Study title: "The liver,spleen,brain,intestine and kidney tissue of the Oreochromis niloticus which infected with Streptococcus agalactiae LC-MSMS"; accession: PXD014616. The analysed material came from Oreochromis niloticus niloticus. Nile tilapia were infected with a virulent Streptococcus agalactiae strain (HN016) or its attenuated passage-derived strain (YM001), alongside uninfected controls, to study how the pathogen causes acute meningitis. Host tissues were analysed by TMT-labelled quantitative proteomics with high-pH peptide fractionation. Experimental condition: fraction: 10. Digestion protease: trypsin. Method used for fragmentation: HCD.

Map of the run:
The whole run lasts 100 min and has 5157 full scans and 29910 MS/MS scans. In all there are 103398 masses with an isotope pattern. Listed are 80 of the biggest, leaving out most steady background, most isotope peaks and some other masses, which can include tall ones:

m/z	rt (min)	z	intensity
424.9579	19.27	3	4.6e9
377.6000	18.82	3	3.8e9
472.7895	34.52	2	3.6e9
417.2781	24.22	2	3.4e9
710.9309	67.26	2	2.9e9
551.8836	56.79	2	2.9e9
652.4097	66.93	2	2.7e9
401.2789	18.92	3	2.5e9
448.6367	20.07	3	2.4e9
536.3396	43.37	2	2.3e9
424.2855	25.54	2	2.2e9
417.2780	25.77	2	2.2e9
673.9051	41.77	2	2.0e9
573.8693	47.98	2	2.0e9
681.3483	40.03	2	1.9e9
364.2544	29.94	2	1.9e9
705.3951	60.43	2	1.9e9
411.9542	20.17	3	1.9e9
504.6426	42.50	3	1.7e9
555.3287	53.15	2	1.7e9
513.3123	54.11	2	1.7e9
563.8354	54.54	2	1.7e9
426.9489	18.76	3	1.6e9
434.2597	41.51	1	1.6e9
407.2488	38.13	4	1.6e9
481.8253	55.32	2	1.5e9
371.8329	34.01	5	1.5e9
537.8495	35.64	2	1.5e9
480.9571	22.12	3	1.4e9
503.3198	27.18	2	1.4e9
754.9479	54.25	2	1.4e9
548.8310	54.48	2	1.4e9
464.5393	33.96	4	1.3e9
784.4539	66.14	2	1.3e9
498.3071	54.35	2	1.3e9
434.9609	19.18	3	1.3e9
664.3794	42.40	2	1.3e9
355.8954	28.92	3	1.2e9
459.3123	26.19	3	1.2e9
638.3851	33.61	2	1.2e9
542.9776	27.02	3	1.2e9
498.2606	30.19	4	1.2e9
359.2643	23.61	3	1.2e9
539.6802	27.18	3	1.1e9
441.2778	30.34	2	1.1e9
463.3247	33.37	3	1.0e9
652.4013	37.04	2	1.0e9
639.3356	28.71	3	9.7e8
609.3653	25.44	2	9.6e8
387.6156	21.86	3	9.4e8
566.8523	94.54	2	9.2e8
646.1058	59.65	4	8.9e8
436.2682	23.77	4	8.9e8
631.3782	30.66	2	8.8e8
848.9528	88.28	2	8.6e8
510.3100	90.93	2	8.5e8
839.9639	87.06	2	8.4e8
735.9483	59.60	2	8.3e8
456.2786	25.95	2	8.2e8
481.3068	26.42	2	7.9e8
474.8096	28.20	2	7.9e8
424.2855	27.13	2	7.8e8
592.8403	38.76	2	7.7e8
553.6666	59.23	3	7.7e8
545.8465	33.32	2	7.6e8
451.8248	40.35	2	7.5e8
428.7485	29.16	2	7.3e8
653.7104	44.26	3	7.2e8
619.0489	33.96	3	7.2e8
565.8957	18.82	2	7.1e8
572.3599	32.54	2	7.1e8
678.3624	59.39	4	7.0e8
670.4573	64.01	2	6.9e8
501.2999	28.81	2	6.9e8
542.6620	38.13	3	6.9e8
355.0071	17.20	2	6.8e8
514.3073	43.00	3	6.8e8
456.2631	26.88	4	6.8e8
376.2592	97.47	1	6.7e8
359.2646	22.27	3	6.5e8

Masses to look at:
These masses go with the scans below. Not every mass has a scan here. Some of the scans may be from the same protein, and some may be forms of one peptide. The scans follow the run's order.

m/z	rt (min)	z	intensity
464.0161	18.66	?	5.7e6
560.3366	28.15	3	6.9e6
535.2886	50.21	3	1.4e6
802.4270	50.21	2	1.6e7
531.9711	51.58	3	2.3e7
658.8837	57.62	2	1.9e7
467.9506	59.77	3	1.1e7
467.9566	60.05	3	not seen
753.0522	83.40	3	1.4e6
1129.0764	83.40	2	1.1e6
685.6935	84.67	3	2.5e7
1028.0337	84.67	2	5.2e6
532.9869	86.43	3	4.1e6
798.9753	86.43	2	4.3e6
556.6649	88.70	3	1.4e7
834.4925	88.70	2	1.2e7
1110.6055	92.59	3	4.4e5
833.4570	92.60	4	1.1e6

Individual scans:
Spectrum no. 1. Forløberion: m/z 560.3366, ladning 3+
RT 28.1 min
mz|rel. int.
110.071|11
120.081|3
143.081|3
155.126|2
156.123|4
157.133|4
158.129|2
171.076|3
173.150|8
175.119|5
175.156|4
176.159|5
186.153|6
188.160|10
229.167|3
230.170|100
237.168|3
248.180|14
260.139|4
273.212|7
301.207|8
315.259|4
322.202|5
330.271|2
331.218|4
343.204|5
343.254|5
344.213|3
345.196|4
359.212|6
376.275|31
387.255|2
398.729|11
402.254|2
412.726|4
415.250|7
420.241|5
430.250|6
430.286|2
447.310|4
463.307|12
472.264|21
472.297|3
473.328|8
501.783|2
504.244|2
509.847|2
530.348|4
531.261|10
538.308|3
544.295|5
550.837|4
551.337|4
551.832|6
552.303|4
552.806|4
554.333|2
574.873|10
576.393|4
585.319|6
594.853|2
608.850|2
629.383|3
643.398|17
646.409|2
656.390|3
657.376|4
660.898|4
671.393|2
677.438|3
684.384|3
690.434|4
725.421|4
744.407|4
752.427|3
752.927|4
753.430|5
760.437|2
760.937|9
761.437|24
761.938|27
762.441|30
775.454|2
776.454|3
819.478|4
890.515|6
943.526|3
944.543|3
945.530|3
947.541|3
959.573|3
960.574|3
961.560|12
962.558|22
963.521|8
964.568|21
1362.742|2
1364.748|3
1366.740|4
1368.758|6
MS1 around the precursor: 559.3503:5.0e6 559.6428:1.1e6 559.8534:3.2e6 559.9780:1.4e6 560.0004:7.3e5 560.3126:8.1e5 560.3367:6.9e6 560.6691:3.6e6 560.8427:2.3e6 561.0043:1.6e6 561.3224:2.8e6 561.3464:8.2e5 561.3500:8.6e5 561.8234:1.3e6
Best hit: [TMT6plex]-EGDK[TMT6plex]NTLSK[TMT6plex] - probable
Source protein: Ictacalcin (LOC100696821, A0A669C1R9)
Ions assigned: cleaved tag at 230.170; a1 at 331.218; b1 at 359.212; y1 at 376.275; y2 at 463.307; b5^2+ at 501.783; b3 at 531.261; b6^2+ at 552.303; b6^2+ isotope at 552.806; parent-18^3+ at 554.333; y6^2+ at 574.873; y3 at 576.393; b7^2+ at 608.850; y8^2+ at 660.898; y4 at 677.438

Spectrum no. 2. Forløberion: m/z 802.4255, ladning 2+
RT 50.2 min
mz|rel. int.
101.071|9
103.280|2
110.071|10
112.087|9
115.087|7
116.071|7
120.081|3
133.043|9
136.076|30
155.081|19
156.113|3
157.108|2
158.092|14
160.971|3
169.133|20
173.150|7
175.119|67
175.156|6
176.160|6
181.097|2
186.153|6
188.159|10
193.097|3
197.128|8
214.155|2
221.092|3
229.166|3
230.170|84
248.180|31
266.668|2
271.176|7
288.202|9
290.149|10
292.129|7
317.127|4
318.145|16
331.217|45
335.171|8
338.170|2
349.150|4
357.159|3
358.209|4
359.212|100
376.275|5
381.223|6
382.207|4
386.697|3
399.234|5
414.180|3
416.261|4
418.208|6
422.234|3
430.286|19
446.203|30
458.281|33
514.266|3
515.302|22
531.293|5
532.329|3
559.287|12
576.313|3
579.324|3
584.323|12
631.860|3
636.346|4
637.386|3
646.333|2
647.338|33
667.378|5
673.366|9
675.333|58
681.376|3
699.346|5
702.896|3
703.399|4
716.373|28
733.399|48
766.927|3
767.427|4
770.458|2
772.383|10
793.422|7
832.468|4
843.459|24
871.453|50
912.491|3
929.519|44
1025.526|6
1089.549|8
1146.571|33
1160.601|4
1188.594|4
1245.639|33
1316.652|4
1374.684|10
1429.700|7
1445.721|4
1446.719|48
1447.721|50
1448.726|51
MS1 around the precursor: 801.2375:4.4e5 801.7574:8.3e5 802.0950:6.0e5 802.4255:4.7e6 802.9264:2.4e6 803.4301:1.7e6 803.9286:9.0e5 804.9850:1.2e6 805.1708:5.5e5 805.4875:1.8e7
Best hit: [TMT6plex]-EVGC[Carbamidomethyl]PVPGYQLR - secure
Source protein: Plastin-3 (PLS3, A0A669BV57)
Ions assigned: imm. Q at 101.071; imm. R-17 at 112.087; imm. C(cam) at 133.043; imm. Y at 136.076; int. PG at 155.081; y1-18 at 157.108; y1-17 at 158.092; int. PV-28 at 169.133; y1 at 175.119; int. GY-28 at 193.097; int. PV at 197.128; int. GY at 221.092; cleaved tag at 230.170; y2-17 at 271.176; y2 at 288.202; int. YQ at 292.129; int. VGC[Carbamidomethyl] at 317.127; int. PGY at 318.145; a1 at 331.217; int. GYQ at 349.150; int. C[Carbamidomethyl]PV at 357.159; b1 at 359.212; y3-17 at 399.234; int. VGC[Carbamidomethyl]P at 414.180; y3 at 416.261; a2 at 430.286; int. PGYQ at 446.203; b2 at 458.281; int. PVPGY at 514.266; b3 at 515.302; int. PGYQL at 559.287; y4 at 579.324; y5 at 636.346; a4 at 647.338; b4 at 675.333; y6-17 at 716.373; y6 at 733.399; b5 at 772.383; parent-18^2+ at 793.422; y7 at 832.468; a6 at 843.459; b6 at 871.453; y8-17 at 912.491; y8 at 929.519; b8 at 1025.526; y9 at 1089.549; y10 at 1146.571; a9 at 1160.601; b9 at 1188.594; y11 at 1245.639; b10 at 1316.652

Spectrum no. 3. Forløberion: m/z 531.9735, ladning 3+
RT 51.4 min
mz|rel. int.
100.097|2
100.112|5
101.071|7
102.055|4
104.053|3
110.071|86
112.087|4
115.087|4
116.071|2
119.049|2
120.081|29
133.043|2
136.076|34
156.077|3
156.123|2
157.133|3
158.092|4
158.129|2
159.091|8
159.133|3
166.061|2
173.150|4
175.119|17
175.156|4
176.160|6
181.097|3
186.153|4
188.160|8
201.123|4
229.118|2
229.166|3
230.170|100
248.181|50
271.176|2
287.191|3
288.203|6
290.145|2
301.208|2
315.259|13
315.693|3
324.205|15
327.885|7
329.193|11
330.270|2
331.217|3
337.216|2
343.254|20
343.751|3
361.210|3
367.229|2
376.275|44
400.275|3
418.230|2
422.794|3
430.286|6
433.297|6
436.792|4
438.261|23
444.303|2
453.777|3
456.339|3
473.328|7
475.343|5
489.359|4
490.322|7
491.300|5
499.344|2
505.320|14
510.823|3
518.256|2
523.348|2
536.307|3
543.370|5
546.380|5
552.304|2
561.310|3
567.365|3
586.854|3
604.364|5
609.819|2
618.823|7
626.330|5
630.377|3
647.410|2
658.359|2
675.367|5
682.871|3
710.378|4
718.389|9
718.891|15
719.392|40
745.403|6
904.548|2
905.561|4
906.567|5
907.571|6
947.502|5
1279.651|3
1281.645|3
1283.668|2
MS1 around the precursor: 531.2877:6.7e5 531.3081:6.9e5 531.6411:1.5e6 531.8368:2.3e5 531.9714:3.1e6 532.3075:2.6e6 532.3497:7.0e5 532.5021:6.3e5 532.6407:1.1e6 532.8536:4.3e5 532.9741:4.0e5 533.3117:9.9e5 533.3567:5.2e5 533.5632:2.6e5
Best hit: [TMT6plex]-IFNDLDRDK[TMT6plex] - secure
Source protein: Ictacalcin (LOC100696821, A0A669C1R9)
Ions assigned: imm. R-17 at 112.087; imm. F at 120.081; cleaved tag at 230.170; a1 at 315.259; y3-17^2+ at 315.693; y3^2+ at 324.205; b1 at 343.254; y1 at 376.275; y5^2+ at 438.261; b2 at 490.322; y2 at 491.300; b7^2+ at 552.304; b3 at 604.364; b8^2+ at 609.819; y8^2+ at 626.330; y3-17 at 630.377; b4 at 719.392; y4-17 at 745.403; b6 at 947.502

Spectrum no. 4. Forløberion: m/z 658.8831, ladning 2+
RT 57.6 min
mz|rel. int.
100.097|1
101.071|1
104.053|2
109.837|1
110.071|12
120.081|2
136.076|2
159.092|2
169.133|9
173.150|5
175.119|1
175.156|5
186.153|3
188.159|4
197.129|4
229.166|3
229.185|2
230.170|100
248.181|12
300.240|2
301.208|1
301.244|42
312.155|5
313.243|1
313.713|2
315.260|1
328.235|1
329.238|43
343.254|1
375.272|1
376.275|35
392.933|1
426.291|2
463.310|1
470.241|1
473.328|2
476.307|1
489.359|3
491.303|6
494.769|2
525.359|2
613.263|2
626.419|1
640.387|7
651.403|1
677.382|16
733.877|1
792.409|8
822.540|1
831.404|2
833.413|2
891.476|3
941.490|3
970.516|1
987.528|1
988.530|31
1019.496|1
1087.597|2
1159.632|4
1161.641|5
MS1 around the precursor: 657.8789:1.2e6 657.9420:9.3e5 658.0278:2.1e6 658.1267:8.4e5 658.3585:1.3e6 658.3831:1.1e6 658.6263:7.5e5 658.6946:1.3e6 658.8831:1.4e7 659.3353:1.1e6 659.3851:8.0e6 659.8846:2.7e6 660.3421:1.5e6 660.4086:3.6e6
Best hit: [TMT6plex]-VPVDWDK[TMT6plex] - secure
Source protein: Plastin-3 (PLS3, A0A669BV57)
Ions assigned: imm. W at 159.092; int. PV-28 at 169.133; int. PV at 197.129; cleaved tag at 230.170; a1 at 301.244; int. PVD at 312.155; b1 at 329.238; y1 at 376.275; b2 at 426.291; y2 at 491.303; y6^2+ at 494.769; b3 at 525.359; int. PVDWD at 613.263; b4 at 640.387; y3 at 677.382; y4 at 792.409; y5 at 891.476; b6 at 941.490; y6-18 at 970.516; y6 at 988.530

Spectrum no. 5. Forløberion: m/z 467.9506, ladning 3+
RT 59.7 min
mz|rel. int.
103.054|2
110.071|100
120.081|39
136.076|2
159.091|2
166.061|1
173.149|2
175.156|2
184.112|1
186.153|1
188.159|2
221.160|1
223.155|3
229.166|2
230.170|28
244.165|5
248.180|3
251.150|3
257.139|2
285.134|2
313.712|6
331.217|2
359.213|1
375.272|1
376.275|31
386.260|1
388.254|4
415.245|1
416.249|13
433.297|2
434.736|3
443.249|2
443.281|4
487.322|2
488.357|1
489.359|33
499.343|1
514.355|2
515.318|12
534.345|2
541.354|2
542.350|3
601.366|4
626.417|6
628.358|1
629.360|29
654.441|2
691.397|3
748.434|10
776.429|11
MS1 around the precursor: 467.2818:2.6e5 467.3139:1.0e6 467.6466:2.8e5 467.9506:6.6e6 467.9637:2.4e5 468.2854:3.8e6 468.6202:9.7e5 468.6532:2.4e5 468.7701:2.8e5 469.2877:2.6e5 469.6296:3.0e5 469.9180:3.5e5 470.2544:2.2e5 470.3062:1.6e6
Best hit: [TMT6plex]-WVNFHLK[TMT6plex] - secure
Source protein: Plastin-3 (PLS3, A0A669BV57)
Ions assigned: imm. H at 110.071; imm. F at 120.081; imm. W at 159.091; int. HL-28 at 223.155; cleaved tag at 230.170; int. HL at 251.150; int. FH-28 at 257.139; int. FH at 285.134; y3^2+ at 313.712; y1 at 376.275; a1 at 388.254; b1 at 416.249; a2 at 487.322; y2 at 489.359; b2 at 515.318; a3 at 601.366; y3 at 626.417; b3 at 629.360; a4 at 748.434; b4 at 776.429

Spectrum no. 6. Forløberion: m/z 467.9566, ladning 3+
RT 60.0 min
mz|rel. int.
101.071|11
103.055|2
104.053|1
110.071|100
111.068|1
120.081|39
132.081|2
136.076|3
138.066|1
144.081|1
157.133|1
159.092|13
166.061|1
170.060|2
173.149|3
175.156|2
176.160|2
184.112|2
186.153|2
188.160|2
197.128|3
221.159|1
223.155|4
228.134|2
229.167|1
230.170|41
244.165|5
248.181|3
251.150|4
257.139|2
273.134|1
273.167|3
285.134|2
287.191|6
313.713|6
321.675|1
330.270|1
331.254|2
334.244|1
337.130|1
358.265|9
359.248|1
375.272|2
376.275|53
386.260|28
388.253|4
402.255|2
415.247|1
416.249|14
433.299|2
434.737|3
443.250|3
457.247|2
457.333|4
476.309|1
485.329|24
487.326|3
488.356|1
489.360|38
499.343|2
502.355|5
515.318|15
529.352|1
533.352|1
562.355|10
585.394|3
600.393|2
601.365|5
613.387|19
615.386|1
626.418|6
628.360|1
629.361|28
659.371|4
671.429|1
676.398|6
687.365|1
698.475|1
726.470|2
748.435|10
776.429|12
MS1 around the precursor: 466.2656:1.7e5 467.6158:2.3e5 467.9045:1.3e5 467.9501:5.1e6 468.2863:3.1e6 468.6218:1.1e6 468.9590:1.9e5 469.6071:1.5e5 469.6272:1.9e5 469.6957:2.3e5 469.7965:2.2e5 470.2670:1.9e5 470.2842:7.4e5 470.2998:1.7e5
The same precursor as scan 5 and at about the same time. The peaks in common include scan 5's b1, b2, b3, b4, y1, y2, y3 and y3^2+.
Best hit: [TMT6plex]-WVNFHLK[TMT6plex] - favoured / [TMT6plex]-GVVQINWK[TMT6plex] - outside chance
Source protein: Plastin-3 (PLS3, A0A669BV57), if the peptide is right
Ions assigned (first sequence): imm. H at 110.071; imm. F at 120.081; imm. W at 159.092; int. HL-28 at 223.155; cleaved tag at 230.170; int. HL at 251.150; int. FH-28 at 257.139; int. FH at 285.134; y3^2+ at 313.713; y1-18 at 358.265; y1-17 at 359.248; y1 at 376.275; a1 at 388.253; b1 at 416.249; b5^2+ at 457.247; a2 at 487.326; y2 at 489.360; b2 at 515.318; a3 at 601.365; y3 at 626.418; b3 at 629.361; a4 at 748.435; b4 at 776.429

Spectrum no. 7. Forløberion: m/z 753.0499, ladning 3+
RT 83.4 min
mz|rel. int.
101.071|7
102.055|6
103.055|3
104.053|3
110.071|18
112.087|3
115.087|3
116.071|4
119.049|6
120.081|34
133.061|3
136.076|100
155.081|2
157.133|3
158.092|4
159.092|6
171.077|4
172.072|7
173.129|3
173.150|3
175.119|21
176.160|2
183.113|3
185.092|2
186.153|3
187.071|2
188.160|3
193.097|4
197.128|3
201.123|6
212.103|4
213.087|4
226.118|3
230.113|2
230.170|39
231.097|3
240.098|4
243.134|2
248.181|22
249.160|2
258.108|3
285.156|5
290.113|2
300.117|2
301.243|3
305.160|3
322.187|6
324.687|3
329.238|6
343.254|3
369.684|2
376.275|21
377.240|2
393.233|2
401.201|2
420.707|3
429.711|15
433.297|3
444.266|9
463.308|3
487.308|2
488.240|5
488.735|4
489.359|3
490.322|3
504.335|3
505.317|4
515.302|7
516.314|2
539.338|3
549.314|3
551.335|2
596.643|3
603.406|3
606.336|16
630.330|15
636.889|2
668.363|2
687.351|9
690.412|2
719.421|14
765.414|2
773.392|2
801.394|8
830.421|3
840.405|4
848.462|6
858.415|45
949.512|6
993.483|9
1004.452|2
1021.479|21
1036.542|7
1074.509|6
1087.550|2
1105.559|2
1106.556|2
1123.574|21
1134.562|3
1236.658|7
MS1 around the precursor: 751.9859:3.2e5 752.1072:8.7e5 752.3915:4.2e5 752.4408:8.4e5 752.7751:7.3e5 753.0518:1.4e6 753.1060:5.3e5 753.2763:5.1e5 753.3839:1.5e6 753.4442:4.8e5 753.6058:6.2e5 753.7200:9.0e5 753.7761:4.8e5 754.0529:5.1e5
Best hit: [TMT6plex]-VDADGNGYISSTELGNLFR - secure
Source protein: Plastin-3 (PLS3, A0A669BV57)
Ions assigned: imm. E at 102.055; imm. R-17 at 112.087; imm. F at 120.081; imm. Y at 136.076; y1-17 at 158.092; int. GN at 172.072; int. IS-28 at 173.129; y1 at 175.119; int. IS-18 at 183.113; int. DA at 187.071; int. IS at 201.123; int. TE-18 at 213.087; cleaved tag at 230.170; int. TE at 231.097; int. EL at 243.134; int. LGN at 285.156; a1 at 301.243; y2-17 at 305.160; y2 at 322.187; b1 at 329.238; int. TELG at 401.201; b2 at 444.266; a3 at 487.308; b3 at 515.302; y4 at 549.314; y5 at 606.336; b4 at 630.330; b5 at 687.351; y6 at 719.421; b6 at 801.394; a7 at 830.421; b7-18 at 840.405; y7 at 848.462; b7 at 858.415; y8 at 949.512; a8 at 993.483; b8-17 at 1004.452; b8 at 1021.479; y9 at 1036.542; y10-18 at 1105.559; y10-17 at 1106.556; y10 at 1123.574; b9 at 1134.562; y11 at 1236.658

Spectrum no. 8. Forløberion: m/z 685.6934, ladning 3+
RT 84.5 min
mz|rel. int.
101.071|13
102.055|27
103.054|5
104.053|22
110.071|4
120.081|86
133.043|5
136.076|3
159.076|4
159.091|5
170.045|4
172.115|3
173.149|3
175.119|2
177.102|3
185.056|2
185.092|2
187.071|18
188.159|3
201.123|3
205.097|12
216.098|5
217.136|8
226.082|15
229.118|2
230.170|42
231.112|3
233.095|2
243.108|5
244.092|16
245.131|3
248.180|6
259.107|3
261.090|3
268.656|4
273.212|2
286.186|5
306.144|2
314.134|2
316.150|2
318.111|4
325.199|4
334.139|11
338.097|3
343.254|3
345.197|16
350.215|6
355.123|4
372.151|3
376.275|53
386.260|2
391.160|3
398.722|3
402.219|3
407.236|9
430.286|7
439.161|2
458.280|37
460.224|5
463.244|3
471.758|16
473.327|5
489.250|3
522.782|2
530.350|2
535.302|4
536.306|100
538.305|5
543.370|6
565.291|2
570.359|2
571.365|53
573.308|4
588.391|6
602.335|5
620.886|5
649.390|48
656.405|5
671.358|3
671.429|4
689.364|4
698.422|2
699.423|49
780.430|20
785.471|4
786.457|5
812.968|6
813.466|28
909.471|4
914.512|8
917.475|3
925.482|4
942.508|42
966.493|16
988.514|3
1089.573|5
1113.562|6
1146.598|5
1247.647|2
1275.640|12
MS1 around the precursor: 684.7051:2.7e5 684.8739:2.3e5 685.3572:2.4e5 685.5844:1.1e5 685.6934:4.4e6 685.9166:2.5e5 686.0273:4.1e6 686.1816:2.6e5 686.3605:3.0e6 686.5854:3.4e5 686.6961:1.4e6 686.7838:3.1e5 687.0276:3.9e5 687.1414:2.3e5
Best hit: [TMT6plex]-DLLQNEFGEMLC[Carbamidomethyl]K[TMT6plex] - secure
Source protein: Ictacalcin (LOC100696821, A0A669C1R9)
Ions assigned: imm. Q at 101.071; imm. E at 102.055; imm. M at 104.053; imm. F at 120.081; imm. C(cam) at 133.043; int. GE-28 at 159.076; int. FG-28 at 177.102; int. GE at 187.071; int. FG at 205.097; int. NE-28 at 216.098; int. ML-28 at 217.136; int. NE-18 at 226.082; cleaved tag at 230.170; int. EM-28 at 233.095; int. QN at 243.108; int. NE at 244.092; int. ML at 245.131; int. EM at 261.090; y2^2+ at 268.656; int. GEM at 318.111; y3^2+ at 325.199; int. EFG at 334.139; b1 at 345.197; int. QNE at 372.151; y1 at 376.275; int. NEF at 391.160; a2 at 430.286; b2 at 458.280; y2 at 536.306; a3 at 543.370; b3 at 571.365; y3 at 649.390; a4 at 671.429; b4 at 699.423; y4 at 780.430; a5 at 785.471; b5 at 813.466; y5 at 909.471; a6 at 914.512; b6-17 at 925.482; b6 at 942.508; y6 at 966.493; b7 at 1089.573; y7 at 1113.562; b8 at 1146.598; a9 at 1247.647; b9 at 1275.640

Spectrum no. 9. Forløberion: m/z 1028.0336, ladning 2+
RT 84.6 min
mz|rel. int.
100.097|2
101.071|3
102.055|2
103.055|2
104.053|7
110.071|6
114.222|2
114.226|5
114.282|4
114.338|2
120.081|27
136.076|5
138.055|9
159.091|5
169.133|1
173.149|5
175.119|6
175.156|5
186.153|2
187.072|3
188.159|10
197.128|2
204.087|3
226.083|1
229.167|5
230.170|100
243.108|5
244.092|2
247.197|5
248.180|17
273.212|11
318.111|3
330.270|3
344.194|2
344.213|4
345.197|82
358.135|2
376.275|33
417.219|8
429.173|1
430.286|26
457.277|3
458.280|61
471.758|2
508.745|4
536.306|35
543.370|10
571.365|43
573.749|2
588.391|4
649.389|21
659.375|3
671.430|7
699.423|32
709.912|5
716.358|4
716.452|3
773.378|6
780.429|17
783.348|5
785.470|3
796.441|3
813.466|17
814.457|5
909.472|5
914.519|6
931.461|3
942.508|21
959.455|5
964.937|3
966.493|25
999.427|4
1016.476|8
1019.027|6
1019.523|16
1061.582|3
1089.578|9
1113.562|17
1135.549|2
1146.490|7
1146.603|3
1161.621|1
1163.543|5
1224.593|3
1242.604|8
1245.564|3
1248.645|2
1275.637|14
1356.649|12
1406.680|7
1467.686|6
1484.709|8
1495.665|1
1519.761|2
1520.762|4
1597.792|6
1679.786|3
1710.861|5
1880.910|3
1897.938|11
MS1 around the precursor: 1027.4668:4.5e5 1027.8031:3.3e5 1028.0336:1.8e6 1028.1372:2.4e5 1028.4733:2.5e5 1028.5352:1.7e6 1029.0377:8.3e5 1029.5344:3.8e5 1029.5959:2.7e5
The same neutral mass as scan 8, in a different charge state and at about the same time. The peaks in common include that scan's b9, y1, y2, y3, y4, y5, y6 and y7.
Best hit: [TMT6plex]-DLLQNEFGEMLC[Carbamidomethyl]K[TMT6plex] - secure
Source protein: Ictacalcin (LOC100696821, A0A669C1R9)
Ions assigned: imm. Q at 101.071; imm. E at 102.055; imm. M at 104.053; imm. F at 120.081; int. GE at 187.072; int. NE-18 at 226.083; cleaved tag at 230.170; int. QN at 243.108; int. NE at 244.092; int. GEM at 318.111; b1 at 345.197; y1 at 376.275; a2 at 430.286; b2 at 458.280; y2 at 536.306; a3 at 543.370; b3 at 571.365; y3 at 649.389; a4 at 671.430; b4 at 699.423; y4 at 780.429; a5 at 785.470; b5-17 at 796.441; b5 at 813.466; y5 at 909.472; a6 at 914.519; b6 at 942.508; y6 at 966.493; parent-18^2+ at 1019.027; parent-17^2+ at 1019.523; a7 at 1061.582; b7 at 1089.578; y7 at 1113.562; b8 at 1146.603; y8-18 at 1224.593; y8 at 1242.604; b9 at 1275.637; y9 at 1356.649; b10 at 1406.680; y10-17 at 1467.686; y10 at 1484.709; b11 at 1519.761; y11 at 1597.792; b12 at 1679.786; y12 at 1710.861
Further peaks fit a co-eluting peptide: [TMT6plex]-NWGEGWGFM[Oxidation]ANGNAVVFTDNHDNQR, 3+, precursor 1027.80. Ions: y1 at 175.119; y3 at 417.219; b4 at 716.358; b5 at 773.378; y6 at 783.348; b6 at 959.455; y8 at 999.427; b7 at 1016.476; y9 at 1146.490; b8 at 1163.543; y10 at 1245.564; b11 at 1495.665

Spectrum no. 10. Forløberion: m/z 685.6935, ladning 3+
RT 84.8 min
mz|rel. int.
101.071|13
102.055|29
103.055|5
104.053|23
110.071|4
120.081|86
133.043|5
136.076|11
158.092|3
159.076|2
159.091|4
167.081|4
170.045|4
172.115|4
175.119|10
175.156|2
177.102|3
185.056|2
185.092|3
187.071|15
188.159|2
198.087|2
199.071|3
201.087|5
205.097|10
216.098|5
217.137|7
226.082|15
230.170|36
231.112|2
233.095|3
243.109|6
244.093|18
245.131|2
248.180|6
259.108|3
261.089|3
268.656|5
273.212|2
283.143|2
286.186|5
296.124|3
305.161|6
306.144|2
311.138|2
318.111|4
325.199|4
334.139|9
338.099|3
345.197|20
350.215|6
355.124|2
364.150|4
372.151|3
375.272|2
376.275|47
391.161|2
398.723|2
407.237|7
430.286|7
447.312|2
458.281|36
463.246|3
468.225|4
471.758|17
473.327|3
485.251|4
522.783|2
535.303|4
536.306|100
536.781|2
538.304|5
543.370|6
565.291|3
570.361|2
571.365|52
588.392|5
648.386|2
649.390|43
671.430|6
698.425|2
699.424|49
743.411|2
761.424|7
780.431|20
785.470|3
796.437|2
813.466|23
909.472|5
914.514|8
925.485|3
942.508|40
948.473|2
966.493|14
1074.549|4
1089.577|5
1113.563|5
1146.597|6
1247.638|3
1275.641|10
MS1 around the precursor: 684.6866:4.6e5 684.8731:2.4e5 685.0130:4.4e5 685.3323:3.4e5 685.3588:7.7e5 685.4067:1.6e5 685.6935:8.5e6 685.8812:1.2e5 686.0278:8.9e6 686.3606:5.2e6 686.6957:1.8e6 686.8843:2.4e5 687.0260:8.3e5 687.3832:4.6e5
Same precursor as scan 8 and at about the same time. Recurring here: that scan's y2, y2^2+, y3, y3^2+, y4, y5, y6 and y7.
Best hit: [TMT6plex]-DLLQNEFGEMLC[Carbamidomethyl]K[TMT6plex] - secure
Source protein: Ictacalcin (LOC100696821, A0A669C1R9)
Ions assigned: imm. Q at 101.071; imm. E at 102.055; imm. M at 104.053; imm. F at 120.081; imm. C(cam) at 133.043; int. GE-28 at 159.076; int. FG-28 at 177.102; int. GE at 187.071; int. FG at 205.097; int. NE-28 at 216.098; int. ML-28 at 217.137; int. NE-18 at 226.082; cleaved tag at 230.170; int. EM-28 at 233.095; int. QN at 243.109; int. NE at 244.093; int. ML at 245.131; int. EM at 261.089; y2^2+ at 268.656; int. GEM at 318.111; y3^2+ at 325.199; int. EFG at 334.139; b1 at 345.197; int. QNE at 372.151; y1 at 376.275; int. NEF at 391.161; a2 at 430.286; b2 at 458.281; y2 at 536.306; a3 at 543.370; b3 at 571.365; y3 at 649.390; a4 at 671.430; b4 at 699.424; y4 at 780.431; a5 at 785.470; b5-17 at 796.437; b5 at 813.466; y5 at 909.472; a6 at 914.514; b6-17 at 925.485; b6 at 942.508; y6 at 966.493; b7 at 1089.577; y7 at 1113.563; b8 at 1146.597; b9 at 1275.641

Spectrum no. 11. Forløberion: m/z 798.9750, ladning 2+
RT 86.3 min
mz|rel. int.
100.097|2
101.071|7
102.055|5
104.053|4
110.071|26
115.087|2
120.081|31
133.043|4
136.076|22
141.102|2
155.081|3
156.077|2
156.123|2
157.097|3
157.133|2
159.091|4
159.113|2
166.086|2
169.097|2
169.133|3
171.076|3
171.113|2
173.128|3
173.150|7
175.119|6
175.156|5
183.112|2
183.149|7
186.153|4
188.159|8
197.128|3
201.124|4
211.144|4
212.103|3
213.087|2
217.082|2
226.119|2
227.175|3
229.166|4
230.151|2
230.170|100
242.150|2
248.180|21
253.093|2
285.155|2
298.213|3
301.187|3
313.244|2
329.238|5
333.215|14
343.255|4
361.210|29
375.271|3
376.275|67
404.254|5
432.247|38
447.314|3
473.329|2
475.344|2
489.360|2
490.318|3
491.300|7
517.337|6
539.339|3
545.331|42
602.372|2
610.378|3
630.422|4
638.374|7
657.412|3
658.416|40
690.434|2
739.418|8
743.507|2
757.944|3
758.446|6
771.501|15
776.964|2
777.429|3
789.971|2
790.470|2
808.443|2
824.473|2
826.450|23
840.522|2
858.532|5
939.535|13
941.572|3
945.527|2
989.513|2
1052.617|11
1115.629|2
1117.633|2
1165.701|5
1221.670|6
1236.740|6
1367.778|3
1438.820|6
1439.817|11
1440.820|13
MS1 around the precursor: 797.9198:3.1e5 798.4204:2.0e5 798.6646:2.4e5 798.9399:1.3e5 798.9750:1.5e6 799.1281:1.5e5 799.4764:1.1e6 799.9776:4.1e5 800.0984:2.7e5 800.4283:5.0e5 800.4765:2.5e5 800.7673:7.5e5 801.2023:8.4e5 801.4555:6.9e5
Best hit: [TMT6plex]-MALLISTFDK[TMT6plex] - secure
Source protein: Ictacalcin (LOC100696821, A0A669C1R9)
Ions assigned: imm. M at 104.053; imm. F at 120.081; int. IS-28 at 173.128; int. IS-18 at 183.112; int. IS at 201.124; int. LL at 227.175; cleaved tag at 230.170; int. ALL at 298.213; a1 at 333.215; b1 at 361.210; y1 at 376.275; a2 at 404.254; b2 at 432.247; y2 at 491.300; a3 at 517.337; b3 at 545.331; a4 at 630.422; y3 at 638.374; b4 at 658.416; y4 at 739.418; a5 at 743.507; b5 at 771.501; parent-18^2+ at 789.971; parent-18^2+ isotope at 790.470; y5-18 at 808.443; y5 at 826.450; b6-18 at 840.522; b6 at 858.532; y6 at 939.535; b7-18 at 941.572; y7 at 1052.617; y8 at 1165.701; b9 at 1221.670; y9 at 1236.740

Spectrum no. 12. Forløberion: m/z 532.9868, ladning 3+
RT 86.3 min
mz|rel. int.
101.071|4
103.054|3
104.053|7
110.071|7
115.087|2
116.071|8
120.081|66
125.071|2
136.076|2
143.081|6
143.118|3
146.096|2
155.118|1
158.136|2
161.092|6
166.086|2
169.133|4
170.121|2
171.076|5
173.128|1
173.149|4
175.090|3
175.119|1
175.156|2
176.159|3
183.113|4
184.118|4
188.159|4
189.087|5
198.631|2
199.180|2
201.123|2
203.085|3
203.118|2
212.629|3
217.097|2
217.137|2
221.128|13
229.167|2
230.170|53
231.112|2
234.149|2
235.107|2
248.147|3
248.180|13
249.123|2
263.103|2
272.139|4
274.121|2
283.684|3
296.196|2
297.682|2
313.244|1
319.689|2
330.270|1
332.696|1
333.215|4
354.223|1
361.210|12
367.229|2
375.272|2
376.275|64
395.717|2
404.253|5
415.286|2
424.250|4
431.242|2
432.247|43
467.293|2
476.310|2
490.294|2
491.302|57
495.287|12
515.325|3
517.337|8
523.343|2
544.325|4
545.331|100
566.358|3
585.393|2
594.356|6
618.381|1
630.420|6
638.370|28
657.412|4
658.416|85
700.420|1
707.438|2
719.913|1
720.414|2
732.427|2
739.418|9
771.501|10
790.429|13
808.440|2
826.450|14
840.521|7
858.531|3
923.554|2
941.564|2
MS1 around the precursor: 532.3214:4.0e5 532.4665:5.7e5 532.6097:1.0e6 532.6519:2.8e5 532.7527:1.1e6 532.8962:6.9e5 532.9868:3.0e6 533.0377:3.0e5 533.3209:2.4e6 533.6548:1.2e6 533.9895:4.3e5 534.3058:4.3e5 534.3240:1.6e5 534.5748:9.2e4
The same neutral mass as scan 11, at another charge and at about the same time. The peaks in common include that scan's b4, b5, b6, y1, y2, y3, y4 and y5.
Best hit: [TMT6plex]-MALLISTFDK[TMT6plex] - secure
Source protein: Ictacalcin (LOC100696821, A0A669C1R9)
Ions assigned: imm. M at 104.053; imm. F at 120.081; int. ST-28 at 161.092; int. ST-18 at 171.076; int. IS-28 at 173.128; int. IS-18 at 183.113; int. ST at 189.087; int. IS at 201.123; int. TF-28 at 221.128; cleaved tag at 230.170; int. TF-18 at 231.112; int. FD-28 at 235.107; int. TF at 249.123; int. FD at 263.103; y3^2+ at 319.689; a1 at 333.215; b1 at 361.210; y1 at 376.275; a2 at 404.253; b2 at 432.247; y2 at 491.302; a3 at 517.337; b3 at 545.331; a4 at 630.420; y3 at 638.370; b4 at 658.416; y4 at 739.418; b5 at 771.501; y5-18 at 808.440; y5 at 826.450; b6-18 at 840.521; b6 at 858.531; b7-18 at 941.564

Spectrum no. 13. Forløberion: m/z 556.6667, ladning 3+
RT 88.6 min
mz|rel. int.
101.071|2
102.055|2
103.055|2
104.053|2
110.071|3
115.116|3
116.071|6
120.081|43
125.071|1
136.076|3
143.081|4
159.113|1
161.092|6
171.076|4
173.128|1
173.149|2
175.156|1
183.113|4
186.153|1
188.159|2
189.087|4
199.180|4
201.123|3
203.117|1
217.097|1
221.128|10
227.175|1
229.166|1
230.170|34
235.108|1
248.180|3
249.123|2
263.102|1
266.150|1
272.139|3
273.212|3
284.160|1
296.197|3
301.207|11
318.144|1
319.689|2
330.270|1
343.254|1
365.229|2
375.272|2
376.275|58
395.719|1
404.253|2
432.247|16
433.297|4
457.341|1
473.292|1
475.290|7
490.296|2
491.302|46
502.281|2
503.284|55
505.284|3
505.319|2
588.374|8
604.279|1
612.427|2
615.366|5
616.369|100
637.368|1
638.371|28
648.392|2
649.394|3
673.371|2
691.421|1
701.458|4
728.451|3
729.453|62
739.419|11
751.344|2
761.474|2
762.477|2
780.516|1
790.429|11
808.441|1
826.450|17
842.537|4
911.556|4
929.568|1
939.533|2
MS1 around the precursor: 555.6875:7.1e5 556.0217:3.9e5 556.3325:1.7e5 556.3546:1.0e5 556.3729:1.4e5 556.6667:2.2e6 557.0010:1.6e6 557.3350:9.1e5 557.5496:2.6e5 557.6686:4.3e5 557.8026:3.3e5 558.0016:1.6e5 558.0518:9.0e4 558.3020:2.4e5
Against scan 12, the neutral mass is about 71.04 Da heavier. The peaks in common include that scan's y1, y2, y3, y3^2+, y4 and y5. Moved by the same mass: scan 12's b1 to 432.247 (b2 here), b2 to 503.284 (b3 here), b3 to 616.369 (b4 here), b4 to 729.453 (b5 here), b5 to 842.537 (b6 here).
Best hit: [TMT6plex]-AMALLISTFDK[TMT6plex] - secure
Source protein: Ictacalcin (LOC100696821, A0A669C1R9)
Ions assigned: imm. M at 104.053; imm. F at 120.081; int. ST-28 at 161.092; int. ST-18 at 171.076; int. IS-28 at 173.128; int. IS-18 at 183.113; int. ST at 189.087; int. LL-28 at 199.180; int. IS at 201.123; int. TF-28 at 221.128; int. LL at 227.175; cleaved tag at 230.170; int. FD-28 at 235.108; int. TF at 249.123; int. FD at 263.102; a1 at 273.212; b1 at 301.207; y3^2+ at 319.689; y1 at 376.275; a2 at 404.253; b2 at 432.247; y2-18 at 473.292; a3 at 475.290; y2 at 491.302; b3 at 503.284; a4 at 588.374; b4 at 616.369; y3 at 638.371; a5 at 701.458; b5 at 729.453; y4 at 739.419; y5-18 at 808.441; y5 at 826.450; b6 at 842.537; b7-18 at 911.556; b7 at 929.568; y6 at 939.533

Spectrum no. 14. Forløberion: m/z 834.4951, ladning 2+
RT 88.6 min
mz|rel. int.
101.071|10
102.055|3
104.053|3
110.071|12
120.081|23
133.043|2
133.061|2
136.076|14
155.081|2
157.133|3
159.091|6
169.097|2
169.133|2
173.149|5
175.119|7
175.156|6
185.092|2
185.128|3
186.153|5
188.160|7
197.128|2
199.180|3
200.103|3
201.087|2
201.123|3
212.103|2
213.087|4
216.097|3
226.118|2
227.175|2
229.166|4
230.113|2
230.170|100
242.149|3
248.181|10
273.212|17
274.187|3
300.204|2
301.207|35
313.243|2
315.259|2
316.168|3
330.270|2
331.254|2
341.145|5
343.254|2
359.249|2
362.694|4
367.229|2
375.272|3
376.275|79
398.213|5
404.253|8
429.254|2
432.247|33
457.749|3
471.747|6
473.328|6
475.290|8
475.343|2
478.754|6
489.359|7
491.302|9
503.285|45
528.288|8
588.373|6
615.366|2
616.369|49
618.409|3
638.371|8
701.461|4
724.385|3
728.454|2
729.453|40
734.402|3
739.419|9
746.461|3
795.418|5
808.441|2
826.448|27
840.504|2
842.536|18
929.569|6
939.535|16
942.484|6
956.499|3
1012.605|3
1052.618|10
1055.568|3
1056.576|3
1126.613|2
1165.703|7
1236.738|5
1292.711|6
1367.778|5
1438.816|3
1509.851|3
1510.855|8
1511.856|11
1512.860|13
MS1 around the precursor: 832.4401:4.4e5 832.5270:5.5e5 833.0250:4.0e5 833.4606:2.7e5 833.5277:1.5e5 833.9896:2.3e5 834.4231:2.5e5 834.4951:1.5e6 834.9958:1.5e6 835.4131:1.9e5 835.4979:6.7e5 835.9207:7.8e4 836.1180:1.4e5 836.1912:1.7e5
Same neutral mass as scan 13, in a different charge state and at about the same time. Shared peaks include scan 13's b6, b7, y1, y2, y3, y4, y5 and y6.
Best hit: [TMT6plex]-AMALLISTFDK[TMT6plex] - secure
Source protein: Ictacalcin (LOC100696821, A0A669C1R9)
Ions assigned: imm. M at 104.053; imm. F at 120.081; int. AL-28 at 157.133; int. AL at 185.128; int. LL-28 at 199.180; int. IS at 201.123; int. LL at 227.175; cleaved tag at 230.170; a1 at 273.212; b1 at 301.207; int. MAL at 316.168; y1-17 at 359.249; y1 at 376.275; a2 at 404.253; int. MALL at 429.254; b2 at 432.247; a3 at 475.290; y2 at 491.302; b3 at 503.285; a4 at 588.373; b4 at 616.369; y3 at 638.371; a5 at 701.461; b5 at 729.453; y4 at 739.419; y5-18 at 808.441; y5 at 826.448; b6 at 842.536; b7 at 929.569; y6 at 939.535; b8-18 at 1012.605; y7 at 1052.618; y8 at 1165.703; y9 at 1236.738; b10 at 1292.711; y10 at 1367.778

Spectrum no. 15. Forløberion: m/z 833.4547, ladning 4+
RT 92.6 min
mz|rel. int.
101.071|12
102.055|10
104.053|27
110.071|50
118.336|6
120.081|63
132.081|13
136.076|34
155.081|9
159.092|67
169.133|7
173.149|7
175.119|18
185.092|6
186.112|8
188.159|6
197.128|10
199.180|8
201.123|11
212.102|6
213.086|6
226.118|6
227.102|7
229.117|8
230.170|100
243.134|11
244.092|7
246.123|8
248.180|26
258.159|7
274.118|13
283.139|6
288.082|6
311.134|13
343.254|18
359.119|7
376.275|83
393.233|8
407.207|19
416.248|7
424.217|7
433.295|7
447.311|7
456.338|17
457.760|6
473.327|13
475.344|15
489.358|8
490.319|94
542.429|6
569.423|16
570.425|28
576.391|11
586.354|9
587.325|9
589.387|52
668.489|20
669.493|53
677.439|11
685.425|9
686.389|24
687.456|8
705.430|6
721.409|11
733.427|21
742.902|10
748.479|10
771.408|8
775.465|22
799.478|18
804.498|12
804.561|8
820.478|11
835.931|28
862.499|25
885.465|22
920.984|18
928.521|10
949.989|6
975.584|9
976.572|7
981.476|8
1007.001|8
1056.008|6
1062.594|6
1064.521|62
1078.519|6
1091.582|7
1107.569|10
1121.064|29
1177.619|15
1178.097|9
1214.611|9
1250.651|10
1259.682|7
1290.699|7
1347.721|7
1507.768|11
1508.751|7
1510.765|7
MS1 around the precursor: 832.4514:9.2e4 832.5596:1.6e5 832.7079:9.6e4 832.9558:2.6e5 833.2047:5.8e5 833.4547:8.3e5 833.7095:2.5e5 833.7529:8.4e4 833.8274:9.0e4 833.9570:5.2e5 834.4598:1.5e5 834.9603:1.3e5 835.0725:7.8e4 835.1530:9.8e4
Best hit: [TMT6plex]-YTLNVLEDLGHGEVAGDDLIISWVNK[TMT6plex] at M+2 - secure
Source protein: Plastin-3 (PLS3, A0A669BV57)
Ions assigned: imm. E at 102.055; imm. H at 110.071; imm. Y at 136.076; imm. W at 159.092; int. IS at 201.123; int. DL at 229.117; cleaved tag at 230.170; int. LE at 243.134; int. AGD at 244.092; int. SW-28 at 246.123; int. SW at 274.118; int. GDD at 288.082; int. AGDD at 359.119; y1 at 376.275; b1 at 393.233; y2 at 490.319; y3 at 589.387; b4 at 721.409; b11^2+ at 742.902; b12^2+ at 771.408; y4 at 775.465; b5 at 820.478; b13^2+ at 835.931; y5 at 862.499; b14^2+ at 885.465; b15^2+ at 920.984; y6 at 975.584; b17^2+ at 1007.001; b18-17^2+ at 1056.008; b7 at 1062.594; b18^2+ at 1064.521; b19^2+ at 1121.064; b8 at 1177.619; b9 at 1290.699; b10 at 1347.721

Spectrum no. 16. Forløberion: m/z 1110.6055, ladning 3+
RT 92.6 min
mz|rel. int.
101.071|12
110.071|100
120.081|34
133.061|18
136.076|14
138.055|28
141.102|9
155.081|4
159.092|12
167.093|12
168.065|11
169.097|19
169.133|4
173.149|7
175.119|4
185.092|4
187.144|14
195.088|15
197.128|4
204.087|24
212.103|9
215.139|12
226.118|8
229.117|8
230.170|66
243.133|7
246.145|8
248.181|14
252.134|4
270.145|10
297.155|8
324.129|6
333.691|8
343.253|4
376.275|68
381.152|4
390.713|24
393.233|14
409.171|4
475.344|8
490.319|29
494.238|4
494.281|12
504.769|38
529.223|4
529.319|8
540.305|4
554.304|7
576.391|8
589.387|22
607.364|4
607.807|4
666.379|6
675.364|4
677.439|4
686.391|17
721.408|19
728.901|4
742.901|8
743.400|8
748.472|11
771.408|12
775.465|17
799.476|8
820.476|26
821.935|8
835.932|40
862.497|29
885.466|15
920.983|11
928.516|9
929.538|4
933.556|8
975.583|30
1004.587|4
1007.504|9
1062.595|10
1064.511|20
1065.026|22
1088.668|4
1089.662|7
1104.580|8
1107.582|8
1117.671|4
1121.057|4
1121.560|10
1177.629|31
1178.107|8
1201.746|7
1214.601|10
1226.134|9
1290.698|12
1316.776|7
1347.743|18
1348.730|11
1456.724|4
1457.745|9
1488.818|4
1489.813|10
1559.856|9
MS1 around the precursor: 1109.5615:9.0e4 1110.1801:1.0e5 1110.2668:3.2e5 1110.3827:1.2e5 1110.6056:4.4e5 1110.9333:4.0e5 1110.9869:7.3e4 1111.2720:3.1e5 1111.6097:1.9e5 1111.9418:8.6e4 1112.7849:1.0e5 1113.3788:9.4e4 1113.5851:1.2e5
Best hit: [TMT6plex]-YTLNVLEDLGHGEVAGDDLIISWVNK[TMT6plex] at M+1 - secure
Source protein: Plastin-3 (PLS3, A0A669BV57)
Ions assigned: imm. H at 110.071; imm. Y at 136.076; imm. W at 159.092; int. GH-28 at 167.093; int. TL-28 at 187.144; int. GH at 195.088; int. TL-18 at 197.128; int. TL at 215.139; int. DL at 229.117; cleaved tag at 230.170; int. LE at 243.133; int. HGE at 324.129; y1 at 376.275; int. GHGE at 381.152; b1 at 393.233; y2 at 490.319; b2 at 494.281; y3 at 589.387; b3 at 607.364; b4 at 721.408; b11^2+ at 742.901; b11^2+ isotope at 743.400; b12^2+ at 771.408; y4 at 775.465; b5 at 820.476; b13^2+ at 835.932; y5 at 862.497; b14^2+ at 885.466; b15^2+ at 920.983; b6 at 933.556; y6 at 975.583; b7 at 1062.595; b18^2+ at 1064.511; y7 at 1088.668; y7 isotope at 1089.662; parent-17^3+ at 1104.580; b19^2+ at 1121.057; b19^2+ isotope at 1121.560; b8 at 1177.629; y8 at 1201.746; b9 at 1290.698; y9 at 1316.776; b10 at 1347.743; y11 at 1488.818; y11 isotope at 1489.813; y12 at 1559.856

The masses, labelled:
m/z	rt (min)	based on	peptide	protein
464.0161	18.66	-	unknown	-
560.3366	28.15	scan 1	[TMT6plex]-EGDK[TMT6plex]NTLSK[TMT6plex]	Ictacalcin (A0A669C1R9)
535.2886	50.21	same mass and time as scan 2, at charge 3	[TMT6plex]-EVGC[Carbamidomethyl]PVPGYQLR	PLS3
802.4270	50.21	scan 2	[TMT6plex]-EVGC[Carbamidomethyl]PVPGYQLR	PLS3
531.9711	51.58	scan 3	[TMT6plex]-IFNDLDRDK[TMT6plex]	Ictacalcin (A0A669C1R9)
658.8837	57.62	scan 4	[TMT6plex]-VPVDWDK[TMT6plex]	PLS3
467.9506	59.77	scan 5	[TMT6plex]-WVNFHLK[TMT6plex]	PLS3
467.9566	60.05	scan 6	[TMT6plex]-WVNFHLK[TMT6plex] (uncertain)	PLS3, if the peptide is right
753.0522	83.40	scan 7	[TMT6plex]-VDADGNGYISSTELGNLFR	PLS3
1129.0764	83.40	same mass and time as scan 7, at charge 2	[TMT6plex]-VDADGNGYISSTELGNLFR	PLS3
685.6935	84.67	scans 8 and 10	[TMT6plex]-DLLQNEFGEMLC[Carbamidomethyl]K[TMT6plex]	Ictacalcin (A0A669C1R9)
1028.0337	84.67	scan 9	[TMT6plex]-DLLQNEFGEMLC[Carbamidomethyl]K[TMT6plex]	Ictacalcin (A0A669C1R9)
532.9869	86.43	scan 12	[TMT6plex]-MALLISTFDK[TMT6plex]	Ictacalcin (A0A669C1R9)
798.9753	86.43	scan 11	[TMT6plex]-MALLISTFDK[TMT6plex]	Ictacalcin (A0A669C1R9)
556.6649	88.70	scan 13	[TMT6plex]-AMALLISTFDK[TMT6plex]	Ictacalcin (A0A669C1R9)
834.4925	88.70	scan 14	[TMT6plex]-AMALLISTFDK[TMT6plex]	Ictacalcin (A0A669C1R9)
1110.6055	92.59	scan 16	[TMT6plex]-YTLNVLEDLGHGEVAGDDLIISWVNK[TMT6plex] at M+1	PLS3
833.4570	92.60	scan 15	[TMT6plex]-YTLNVLEDLGHGEVAGDDLIISWVNK[TMT6plex] at M+2	PLS3

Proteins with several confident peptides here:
- Scans 1, 3, 8, 9, 10, 11, 12, 13 and 14: 5 peptides of Ictacalcin (LOC100696821, A0A669C1R9). These scans cover residues 17-27, 32-40, 45-57 and 67-75 of its 103 residues.
- Scans 2, 4, 5, 7, 15 and 16: 5 peptides of Plastin-3 (PLS3, A0A669BV57). These scans cover residues 43-73, 291-297, 449-455 and 517-542 of its 642 residues. Scan 6 may belong here too.